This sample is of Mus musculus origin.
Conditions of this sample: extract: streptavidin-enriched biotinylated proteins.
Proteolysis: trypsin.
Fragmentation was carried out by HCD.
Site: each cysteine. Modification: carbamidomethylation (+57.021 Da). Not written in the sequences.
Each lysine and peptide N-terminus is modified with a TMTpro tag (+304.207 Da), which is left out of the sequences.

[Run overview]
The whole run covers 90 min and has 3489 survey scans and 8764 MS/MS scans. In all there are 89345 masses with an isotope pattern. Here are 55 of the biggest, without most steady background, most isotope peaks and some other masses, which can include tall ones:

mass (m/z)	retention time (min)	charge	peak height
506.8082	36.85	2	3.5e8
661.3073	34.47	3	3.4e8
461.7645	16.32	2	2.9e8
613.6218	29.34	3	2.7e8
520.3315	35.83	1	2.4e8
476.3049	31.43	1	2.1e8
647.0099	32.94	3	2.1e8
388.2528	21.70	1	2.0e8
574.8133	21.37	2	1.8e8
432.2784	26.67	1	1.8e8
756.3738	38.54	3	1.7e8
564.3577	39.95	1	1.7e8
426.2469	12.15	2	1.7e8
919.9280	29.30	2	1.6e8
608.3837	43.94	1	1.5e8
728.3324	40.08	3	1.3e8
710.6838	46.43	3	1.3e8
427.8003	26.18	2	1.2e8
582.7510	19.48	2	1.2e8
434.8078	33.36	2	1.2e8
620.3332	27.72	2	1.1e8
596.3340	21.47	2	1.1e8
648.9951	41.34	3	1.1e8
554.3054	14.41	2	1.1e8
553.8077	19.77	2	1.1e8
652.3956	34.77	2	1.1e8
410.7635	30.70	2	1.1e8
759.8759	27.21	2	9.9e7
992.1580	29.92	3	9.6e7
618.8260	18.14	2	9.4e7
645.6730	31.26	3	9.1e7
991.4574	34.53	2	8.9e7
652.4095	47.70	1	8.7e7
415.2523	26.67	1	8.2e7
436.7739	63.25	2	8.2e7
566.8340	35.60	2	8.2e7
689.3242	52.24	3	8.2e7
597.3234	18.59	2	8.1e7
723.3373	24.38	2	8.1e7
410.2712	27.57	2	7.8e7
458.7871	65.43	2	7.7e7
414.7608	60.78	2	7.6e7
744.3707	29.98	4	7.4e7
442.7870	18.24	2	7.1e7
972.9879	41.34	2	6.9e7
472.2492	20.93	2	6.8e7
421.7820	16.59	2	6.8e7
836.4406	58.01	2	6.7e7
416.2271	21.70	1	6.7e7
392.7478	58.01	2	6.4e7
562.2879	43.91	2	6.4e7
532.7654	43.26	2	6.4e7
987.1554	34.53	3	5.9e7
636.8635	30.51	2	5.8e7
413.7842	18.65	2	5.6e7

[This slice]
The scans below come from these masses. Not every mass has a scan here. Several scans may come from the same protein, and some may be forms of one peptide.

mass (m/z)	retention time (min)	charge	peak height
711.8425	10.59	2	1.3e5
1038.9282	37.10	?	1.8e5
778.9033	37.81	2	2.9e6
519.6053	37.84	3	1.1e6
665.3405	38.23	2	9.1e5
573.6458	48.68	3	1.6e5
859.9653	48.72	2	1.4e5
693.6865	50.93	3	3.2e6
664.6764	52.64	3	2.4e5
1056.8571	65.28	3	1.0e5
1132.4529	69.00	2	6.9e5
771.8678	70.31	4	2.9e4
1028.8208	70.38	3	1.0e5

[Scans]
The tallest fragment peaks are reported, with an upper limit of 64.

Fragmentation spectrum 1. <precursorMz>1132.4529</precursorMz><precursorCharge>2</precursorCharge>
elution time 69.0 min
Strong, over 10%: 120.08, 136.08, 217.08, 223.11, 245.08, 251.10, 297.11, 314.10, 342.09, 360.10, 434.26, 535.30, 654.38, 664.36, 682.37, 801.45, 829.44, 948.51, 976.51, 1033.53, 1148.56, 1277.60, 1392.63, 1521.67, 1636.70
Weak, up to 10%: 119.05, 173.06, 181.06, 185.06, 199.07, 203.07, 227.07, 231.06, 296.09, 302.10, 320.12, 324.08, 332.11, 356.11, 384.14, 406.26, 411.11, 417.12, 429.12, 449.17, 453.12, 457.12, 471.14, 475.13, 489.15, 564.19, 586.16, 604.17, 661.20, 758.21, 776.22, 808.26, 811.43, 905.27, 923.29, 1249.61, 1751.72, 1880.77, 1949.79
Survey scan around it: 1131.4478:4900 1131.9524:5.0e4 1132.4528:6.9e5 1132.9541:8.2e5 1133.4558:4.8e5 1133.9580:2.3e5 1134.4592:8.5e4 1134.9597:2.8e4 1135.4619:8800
First choice: ETFFFGDEDEDDESYD
How sure: 99%
Next best: -
Matched peaks: 120.08 imm(F), 136.08 imm(Y), 173.06 int. GD, 199.07 int. ES-H2O, 203.07 int. DD-CO, 217.08 int. ES, 223.11 int. SY-CO, 227.07 int. DE-H2O, 231.06 int. DD, 245.08 int. DE, 251.10 int. SY, 297.11 y(2), 302.10 int. GDE, 314.10 int. DES-H2O, 320.12 int. FGD, 332.11 int. DES, 342.09 int. DED-H2O, 360.10 int. DED, 384.14 y(3), 406.26 a(1), 417.12 int. GDED, 434.26 b(1), 449.17 int. FGDE, 475.13 int. DEDD, 489.15 int. DEDE, 535.30 b(2), 654.38 a(3), 664.36 b(3)-H2O, 682.37 b(3), 801.45 a(4), 811.43 b(4)-H2O, 829.44 b(4), 948.51 a(5), 976.51 b(5), 1033.53 b(6), 1148.56 b(7), 1249.61 a(8), 1277.60 b(8), 1392.63 b(9), 1521.67 b(10), 1636.70 b(11), 1751.72 b(12), 1880.77 b(13), 1949.79 b(14)-H2O

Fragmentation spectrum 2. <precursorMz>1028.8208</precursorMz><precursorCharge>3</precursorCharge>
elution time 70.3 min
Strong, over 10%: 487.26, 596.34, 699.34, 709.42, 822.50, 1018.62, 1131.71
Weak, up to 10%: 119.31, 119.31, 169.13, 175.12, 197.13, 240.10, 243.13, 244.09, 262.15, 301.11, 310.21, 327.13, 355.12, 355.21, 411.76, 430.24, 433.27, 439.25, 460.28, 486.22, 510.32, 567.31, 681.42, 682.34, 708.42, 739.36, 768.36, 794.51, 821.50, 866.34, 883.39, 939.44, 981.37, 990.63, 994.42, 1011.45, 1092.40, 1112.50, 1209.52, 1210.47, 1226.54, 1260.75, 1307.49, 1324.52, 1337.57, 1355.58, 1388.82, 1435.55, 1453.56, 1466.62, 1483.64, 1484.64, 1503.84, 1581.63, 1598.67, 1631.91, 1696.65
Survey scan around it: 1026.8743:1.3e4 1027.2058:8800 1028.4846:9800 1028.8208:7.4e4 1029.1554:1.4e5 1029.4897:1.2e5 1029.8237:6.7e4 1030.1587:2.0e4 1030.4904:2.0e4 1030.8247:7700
First choice: QYLLPVLEQDGAENTQDS(+79.97)PDGPASR
How sure: 99%
Next best: -
Matched peaks: 169.13 int. PV-CO, 175.12 y(1), 197.13 int. PV, 243.13 int. LE, 244.09 int. QD, 262.15 y(2), 301.11 int. QDG, 310.21 int. LPV, 430.24 y(4), 433.27 b(1), 439.25 int. PVLE, 486.22 int. LEQD, 487.26 y(5), 567.31 int. PVLEQ, 596.34 b(2), 681.42 a(3), 682.34 int. PVLEQD, 699.34 y(7), 709.42 b(3), 768.36 y(8)-H3PO4, 794.51 a(4), 822.50 b(4), 866.34 y(8), 883.39 y(9)-H3PO4, 981.37 y(9), 990.63 a(6), 1011.45 y(10)-H3PO4, 1018.62 b(6), 1092.40 y(10)-NH3, 1112.50 y(11)-H3PO4, 1131.71 b(7), 1210.47 y(11), 1226.54 y(12)-H3PO4, 1260.75 b(8), 1307.49 y(12)-NH3, 1324.52 y(12), 1355.58 y(13)-H3PO4, 1388.82 b(9), 1435.55 y(13)-H2O, 1453.56 y(13), 1483.64 y(15)-H3PO4, 1484.64 y(15)-H3PO4 M+1, 1503.84 b(10), 1581.63 y(15), 1598.67 y(16)-H3PO4, 1631.91 b(12), 1696.65 y(16)

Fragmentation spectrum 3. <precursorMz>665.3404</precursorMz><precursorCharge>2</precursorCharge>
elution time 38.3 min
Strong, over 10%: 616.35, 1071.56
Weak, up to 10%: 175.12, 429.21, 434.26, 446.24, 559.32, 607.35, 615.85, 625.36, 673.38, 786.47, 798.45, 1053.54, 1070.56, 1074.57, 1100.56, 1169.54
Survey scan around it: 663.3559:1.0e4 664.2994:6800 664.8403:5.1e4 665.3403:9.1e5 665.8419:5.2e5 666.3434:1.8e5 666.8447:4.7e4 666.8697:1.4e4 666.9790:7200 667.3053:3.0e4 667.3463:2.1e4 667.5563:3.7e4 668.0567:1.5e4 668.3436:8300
First choice: ELGS(+79.97)LPSSR
How sure: 90%
Next best: -
Matched peaks: 175.12 y(1), 429.21 y(4)-NH3, 434.26 b(1), 446.24 y(4), 559.32 y(5), 616.35 prec-H3PO4^2, 673.38 b(4)-H3PO4, 786.47 b(5)-H3PO4, 798.45 y(8)-H3PO4

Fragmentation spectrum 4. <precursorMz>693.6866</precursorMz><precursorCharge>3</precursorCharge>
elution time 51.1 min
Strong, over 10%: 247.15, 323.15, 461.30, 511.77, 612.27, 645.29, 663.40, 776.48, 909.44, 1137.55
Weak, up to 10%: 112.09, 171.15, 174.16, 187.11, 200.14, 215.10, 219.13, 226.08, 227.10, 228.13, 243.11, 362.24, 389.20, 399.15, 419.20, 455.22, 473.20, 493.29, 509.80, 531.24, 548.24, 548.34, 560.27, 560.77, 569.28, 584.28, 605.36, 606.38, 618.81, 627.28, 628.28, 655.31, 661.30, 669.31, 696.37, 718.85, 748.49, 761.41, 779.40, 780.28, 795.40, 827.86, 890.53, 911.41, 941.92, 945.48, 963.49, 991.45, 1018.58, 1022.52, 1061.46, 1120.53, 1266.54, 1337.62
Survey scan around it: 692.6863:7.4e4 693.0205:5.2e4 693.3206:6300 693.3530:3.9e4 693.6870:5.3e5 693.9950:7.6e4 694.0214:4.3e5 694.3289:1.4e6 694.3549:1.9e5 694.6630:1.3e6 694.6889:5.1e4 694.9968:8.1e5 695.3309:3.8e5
First choice: STIGLNQPST(+79.97)PTHAASI
How sure: 85%
Next best: STIGLNQPS(+79.97)TPTHAASI (10%)
Too few site-determining ions to place the modification firmly.
Matched peaks for the leading candidate: 219.13 y(2), 493.29 b(2), 531.24 y(10)^2, 606.38 b(3), 663.40 b(4), 696.37 y(7), 748.49 a(5), 776.48 b(5), 779.40 y(8)-H3PO4, 890.53 b(6), 963.49 y(10)-H3PO4, 1018.58 b(7), 1061.46 y(10)

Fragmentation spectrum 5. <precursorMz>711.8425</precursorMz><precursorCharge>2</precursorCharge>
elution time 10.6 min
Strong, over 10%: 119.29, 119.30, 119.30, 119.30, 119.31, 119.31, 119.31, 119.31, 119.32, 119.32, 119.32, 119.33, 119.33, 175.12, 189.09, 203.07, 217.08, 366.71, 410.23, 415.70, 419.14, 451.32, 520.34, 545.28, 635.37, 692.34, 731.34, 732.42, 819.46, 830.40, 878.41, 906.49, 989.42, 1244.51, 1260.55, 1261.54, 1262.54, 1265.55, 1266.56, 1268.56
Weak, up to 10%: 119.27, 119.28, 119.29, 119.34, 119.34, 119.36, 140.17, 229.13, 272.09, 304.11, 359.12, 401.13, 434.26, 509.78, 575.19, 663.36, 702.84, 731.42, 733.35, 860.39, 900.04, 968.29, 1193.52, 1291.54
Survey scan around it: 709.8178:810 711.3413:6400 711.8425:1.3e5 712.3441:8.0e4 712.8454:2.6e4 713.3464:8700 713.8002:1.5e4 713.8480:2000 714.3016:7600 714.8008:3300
First choice: EEEADGGGQAR
How sure: 98%
Next best: -
Matched peaks: 175.12 y(1), 229.13 y(2)-NH3, 434.26 b(1), 545.28 y(6), 692.34 b(3), 702.84 prec-H2O^2, 731.34 y(8), 860.39 y(9), 878.41 b(5), 989.42 y(10)

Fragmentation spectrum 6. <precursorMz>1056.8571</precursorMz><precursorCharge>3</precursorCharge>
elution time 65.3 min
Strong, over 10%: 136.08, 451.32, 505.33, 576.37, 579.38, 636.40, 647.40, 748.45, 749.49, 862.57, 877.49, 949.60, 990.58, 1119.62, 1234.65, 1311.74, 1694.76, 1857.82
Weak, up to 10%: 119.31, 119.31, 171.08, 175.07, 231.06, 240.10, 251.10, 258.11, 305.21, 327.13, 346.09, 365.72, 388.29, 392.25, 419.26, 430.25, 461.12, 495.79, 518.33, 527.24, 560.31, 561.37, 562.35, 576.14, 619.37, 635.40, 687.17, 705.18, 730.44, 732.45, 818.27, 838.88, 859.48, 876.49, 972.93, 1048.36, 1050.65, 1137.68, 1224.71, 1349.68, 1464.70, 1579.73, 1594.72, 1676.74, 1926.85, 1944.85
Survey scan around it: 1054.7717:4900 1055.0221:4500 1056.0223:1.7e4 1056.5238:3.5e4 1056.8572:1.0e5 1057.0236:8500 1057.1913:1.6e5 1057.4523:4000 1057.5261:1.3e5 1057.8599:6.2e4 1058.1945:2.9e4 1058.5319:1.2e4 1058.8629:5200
First choice: SIAATELEDDDDDYSSSTSLLGQK
How sure: 99%
Next best: -
Matched peaks: 136.08 imm(Y), 175.07 int. SS, 231.06 int. DD, 251.10 int. YS, 305.21 tag ion, 346.09 int. DDD, 392.25 b(1), 451.32 y(1), 461.12 int. DDDD, 505.33 b(2), 561.37 y(2)-H2O, 562.35 y(2)-NH3, 576.37 b(3), 579.38 y(2), 619.37 y(3)-NH3, 636.40 y(3), 647.40 b(4), 730.44 b(5)-H2O, 732.45 y(4)-NH3, 748.45 b(5), 749.49 y(4), 859.48 b(6)-H2O, 862.57 y(5), 877.49 b(6), 949.60 y(6), 990.58 b(7), 1050.65 y(7), 1119.62 b(8), 1137.68 y(8), 1224.71 y(9), 1234.65 b(9), 1311.74 y(10), 1349.68 b(10), 1464.70 b(11), 1579.73 b(12), 1676.74 b(13)-H2O, 1694.76 b(13), 1857.82 b(14), 1926.85 b(15)-H2O, 1944.85 b(15)

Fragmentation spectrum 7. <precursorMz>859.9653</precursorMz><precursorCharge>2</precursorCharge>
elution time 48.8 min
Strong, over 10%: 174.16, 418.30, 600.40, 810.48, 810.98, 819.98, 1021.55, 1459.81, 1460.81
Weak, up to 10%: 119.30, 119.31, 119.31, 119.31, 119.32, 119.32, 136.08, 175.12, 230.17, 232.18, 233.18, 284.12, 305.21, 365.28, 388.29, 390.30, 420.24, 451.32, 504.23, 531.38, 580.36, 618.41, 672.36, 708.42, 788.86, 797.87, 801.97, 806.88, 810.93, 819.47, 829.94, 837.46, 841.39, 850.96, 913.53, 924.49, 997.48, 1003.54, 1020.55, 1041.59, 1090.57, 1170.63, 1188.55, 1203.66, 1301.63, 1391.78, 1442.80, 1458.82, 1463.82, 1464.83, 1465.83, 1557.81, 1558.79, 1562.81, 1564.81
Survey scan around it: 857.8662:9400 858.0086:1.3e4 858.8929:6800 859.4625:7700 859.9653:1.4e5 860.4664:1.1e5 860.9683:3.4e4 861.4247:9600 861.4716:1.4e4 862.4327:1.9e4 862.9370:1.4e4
First choice: LLS(+79.97)PSEQEK
How sure: 99%
Next best: -
Matched peaks: 305.21 tag ion, 390.30 a(1), 418.30 b(1), 451.32 y(1), 531.38 b(2), 580.36 y(2), 600.40 b(3)-H3PO4, 708.42 y(3), 810.98 prec-H3PO4^2, 837.46 y(4), 850.96 prec-H2O^2, 913.53 b(6)-H3PO4, 924.49 y(5), 1003.54 y(6)-H2O, 1021.55 y(6), 1041.59 b(7)-H3PO4, 1090.57 y(7)-H3PO4, 1170.63 b(8)-H3PO4, 1188.55 y(7), 1203.66 y(8)-H3PO4, 1301.63 y(8)

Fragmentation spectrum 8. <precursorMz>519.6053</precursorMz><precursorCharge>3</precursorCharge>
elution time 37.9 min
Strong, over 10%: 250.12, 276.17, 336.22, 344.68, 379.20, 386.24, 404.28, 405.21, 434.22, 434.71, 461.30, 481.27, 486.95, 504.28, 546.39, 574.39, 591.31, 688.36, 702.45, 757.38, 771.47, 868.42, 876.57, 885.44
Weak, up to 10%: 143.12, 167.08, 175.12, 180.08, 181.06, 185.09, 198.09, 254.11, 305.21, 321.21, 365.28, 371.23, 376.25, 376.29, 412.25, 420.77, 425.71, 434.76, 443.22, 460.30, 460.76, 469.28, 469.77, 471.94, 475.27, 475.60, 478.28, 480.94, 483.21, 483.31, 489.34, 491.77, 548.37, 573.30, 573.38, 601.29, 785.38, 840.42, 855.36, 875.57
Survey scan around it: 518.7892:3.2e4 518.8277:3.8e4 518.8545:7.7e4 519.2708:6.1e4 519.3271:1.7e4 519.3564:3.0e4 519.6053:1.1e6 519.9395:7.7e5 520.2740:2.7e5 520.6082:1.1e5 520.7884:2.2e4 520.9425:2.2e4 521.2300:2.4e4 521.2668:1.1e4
First choice: VGLQS(+79.97)PSVETR
How sure: 99%
Next best: -
Matched peaks: 167.08 int. PS-H2O, 175.12 y(1), 185.09 int. PS, 276.17 y(2), 305.21 tag ion, 344.68 y(6)^2, 376.29 a(1), 379.20 y(7)-H3PO4^2, 404.28 b(1), 405.21 y(3), 443.22 y(8)-H3PO4^2, 461.30 b(2), 483.21 y(8)-H2O^2, 486.95 prec-H3PO4^3, 504.28 y(4), 546.39 a(3), 573.30 y(5)-H2O, 574.39 b(3), 591.31 y(5), 688.36 y(6), 702.45 b(4), 757.38 y(7)-H3PO4, 771.47 b(5)-H3PO4, 855.36 y(7), 885.44 y(8)-H3PO4

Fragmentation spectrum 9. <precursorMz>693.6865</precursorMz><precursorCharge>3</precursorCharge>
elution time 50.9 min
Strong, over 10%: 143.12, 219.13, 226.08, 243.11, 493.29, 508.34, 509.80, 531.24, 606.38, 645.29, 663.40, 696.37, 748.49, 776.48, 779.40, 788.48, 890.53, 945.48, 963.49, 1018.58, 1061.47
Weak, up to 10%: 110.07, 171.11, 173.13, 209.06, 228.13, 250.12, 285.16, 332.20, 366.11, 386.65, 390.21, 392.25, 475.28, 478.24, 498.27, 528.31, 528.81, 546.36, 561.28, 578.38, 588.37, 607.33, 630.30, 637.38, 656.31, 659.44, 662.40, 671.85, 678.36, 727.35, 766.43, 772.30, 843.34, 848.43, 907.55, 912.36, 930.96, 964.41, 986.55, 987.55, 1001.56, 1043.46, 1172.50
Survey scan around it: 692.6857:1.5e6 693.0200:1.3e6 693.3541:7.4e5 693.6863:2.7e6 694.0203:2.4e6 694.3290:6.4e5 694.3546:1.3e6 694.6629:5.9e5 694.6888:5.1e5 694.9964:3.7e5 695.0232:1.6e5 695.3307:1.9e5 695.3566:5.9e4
Same precursor as scan 4 and at about the same time. The peaks in common include that scan's b(4), b(5), b(6), b(7), y(2), y(7), y(10) and y(10)^2.
First choice: STIGLNQPST(+79.97)PTHAASI
How sure: 95%
Next best: -
Matched peaks: 110.07 imm(H), 143.12 int. IG-CO, 171.11 int. IG, 219.13 y(2), 228.13 int. LN, 243.11 int. NQ, 285.16 int. GLN, 366.11 int. PST(+79.97), 390.21 y(8)-H3PO4^2, 392.25 b(1), 475.28 b(2)-H2O, 478.24 int. PTHAA, 493.29 b(2), 498.27 y(5), 531.24 y(10)^2, 578.38 a(3), 588.37 b(3)-H2O, 606.38 b(3), 663.40 b(4), 678.36 y(7)-H2O, 696.37 y(7), 748.49 a(5), 776.48 b(5), 779.40 y(8)-H3PO4, 890.53 b(6), 930.96 b(15)^2, 963.49 y(10)-H3PO4, 964.41 y(9), 1001.56 b(7)-NH3, 1018.58 b(7), 1043.46 y(10)-H2O, 1061.47 y(10), 1172.50 y(11)-NH3

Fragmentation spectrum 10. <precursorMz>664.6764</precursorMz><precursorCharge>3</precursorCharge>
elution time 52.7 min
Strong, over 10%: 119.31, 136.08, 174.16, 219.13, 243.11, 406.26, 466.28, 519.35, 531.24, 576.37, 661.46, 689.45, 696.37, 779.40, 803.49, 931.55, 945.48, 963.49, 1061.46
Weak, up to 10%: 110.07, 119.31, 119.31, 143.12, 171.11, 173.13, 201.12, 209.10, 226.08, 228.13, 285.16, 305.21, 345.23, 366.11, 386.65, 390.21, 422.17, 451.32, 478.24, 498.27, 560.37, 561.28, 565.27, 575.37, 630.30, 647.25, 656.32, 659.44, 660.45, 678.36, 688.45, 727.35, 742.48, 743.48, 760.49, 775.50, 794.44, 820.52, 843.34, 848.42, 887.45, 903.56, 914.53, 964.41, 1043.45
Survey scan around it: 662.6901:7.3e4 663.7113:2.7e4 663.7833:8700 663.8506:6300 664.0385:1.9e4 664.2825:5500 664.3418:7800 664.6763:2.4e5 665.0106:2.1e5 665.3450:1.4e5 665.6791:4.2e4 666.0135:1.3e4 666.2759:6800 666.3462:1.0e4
Relative to scan 9, the neutral mass is about 87.03 Da lighter. Shared peaks include scan 9's y(2), y(5), y(7), y(9), y(10) and y(10)^2. Shifted by that mass: that scan's b(2) to 406.26 (b(1) here), b(3) to 519.35 (b(2) here), b(4) to 576.37 (b(3) here), b(5) to 689.45 (b(4) here), b(6) to 803.49 (b(5) here).
First choice: TIGLNQPST(+79.97)PTHAASI
How sure: 95%
Next best: -
Matched peaks: 110.07 imm(H), 143.12 int. IG-CO, 171.11 int. IG, 201.12 y(2)-H2O, 209.10 int. HA, 219.13 y(2), 228.13 int. LN, 243.11 int. NQ, 285.16 int. GLN, 305.21 tag ion, 366.11 int. PST(+79.97), 390.21 y(8)-H3PO4^2, 406.26 b(1), 478.24 int. PTHAA, 498.27 y(5), 519.35 b(2), 531.24 y(10)^2, 565.27 int. PTHAAS, 576.37 b(3), 661.46 a(4), 678.36 y(7)-H2O, 689.45 b(4), 696.37 y(7), 775.50 a(5), 779.40 y(8)-H3PO4, 803.49 b(5), 887.45 b(14)^2, 903.56 a(6), 914.53 b(6)-NH3, 931.55 b(6), 963.49 y(10)-H3PO4, 964.41 y(9), 1043.45 y(10)-H2O, 1061.46 y(10)

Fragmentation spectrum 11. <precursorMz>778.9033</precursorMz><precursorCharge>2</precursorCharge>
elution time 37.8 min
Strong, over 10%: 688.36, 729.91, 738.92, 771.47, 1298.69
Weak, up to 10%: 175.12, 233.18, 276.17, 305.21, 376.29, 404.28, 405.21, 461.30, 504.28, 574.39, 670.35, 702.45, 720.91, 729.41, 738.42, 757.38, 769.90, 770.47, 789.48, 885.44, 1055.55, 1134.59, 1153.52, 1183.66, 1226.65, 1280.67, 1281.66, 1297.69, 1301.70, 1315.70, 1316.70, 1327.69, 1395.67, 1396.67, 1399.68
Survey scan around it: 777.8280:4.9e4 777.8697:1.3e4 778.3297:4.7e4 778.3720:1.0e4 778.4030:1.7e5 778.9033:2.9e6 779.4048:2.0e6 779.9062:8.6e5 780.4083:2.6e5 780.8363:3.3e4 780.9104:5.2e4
The same neutral mass as scan 8, at another charge and at about the same time. Recurring here: that scan's b(2), b(3), b(4), y(1), y(2), y(3), y(4) and y(6).
First choice: VGLQS(+79.97)PSVETR
How sure: 98%
Next best: -
Matched peaks: 175.12 y(1), 276.17 y(2), 305.21 tag ion, 376.29 a(1), 404.28 b(1), 405.21 y(3), 461.30 b(2), 504.28 y(4), 574.39 b(3), 670.35 y(6)-H2O, 688.36 y(6), 702.45 b(4), 729.91 prec-H3PO4^2, 757.38 y(7)-H3PO4, 769.90 prec-H2O^2, 771.47 b(5)-H3PO4, 885.44 y(8)-H3PO4, 1055.55 y(10)-H3PO4, 1134.59 b(8)-H2O, 1153.52 y(10), 1183.66 b(9)-H3PO4

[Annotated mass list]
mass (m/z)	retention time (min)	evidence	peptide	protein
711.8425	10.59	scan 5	EEEADGGGQAR	Sbf1
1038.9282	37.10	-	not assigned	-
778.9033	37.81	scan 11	VGLQS(+79.97)PSVETR	Cul9
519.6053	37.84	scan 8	VGLQS(+79.97)PSVETR	Cul9
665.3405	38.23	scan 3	ELGS(+79.97)LPSSR	Cul9
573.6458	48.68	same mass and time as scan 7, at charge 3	LLS(+79.97)PSEQEK	Acap2
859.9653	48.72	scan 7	LLS(+79.97)PSEQEK	Acap2
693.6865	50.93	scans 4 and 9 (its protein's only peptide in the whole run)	STIGLNQPST(+79.97)PTHAASI	Map2k1 (rests on one peptide)
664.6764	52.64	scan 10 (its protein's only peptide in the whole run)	TIGLNQPST(+79.97)PTHAASI	Map2k1 (rests on one peptide)
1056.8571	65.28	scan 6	SIAATELEDDDDDYSSSTSLLGQK	Sf3b1
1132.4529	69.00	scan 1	ETFFFGDEDEDDESYD	Cul9
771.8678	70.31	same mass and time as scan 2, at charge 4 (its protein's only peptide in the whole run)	QYLLPVLEQDGAENTQDS(+79.97)PDGPASR	Lrsam1 (rests on one peptide)
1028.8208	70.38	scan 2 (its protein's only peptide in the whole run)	QYLLPVLEQDGAENTQDS(+79.97)PDGPASR	Lrsam1 (rests on one peptide)

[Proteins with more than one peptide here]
- Scans 1, 3, 8 and 11: 3 peptides of Cullin-9 (Cul9, Q80TT8). These scans cover residues 581-589, 2436-2446 and 2515-2530 of its 2530 residues.
- Scans 4, 9 and 10: 2 peptides of Dual specificity mitogen-activated protein kinase kinase 1 (Map2k1, P31938). These scans cover residues 377-393 of its 393 residues.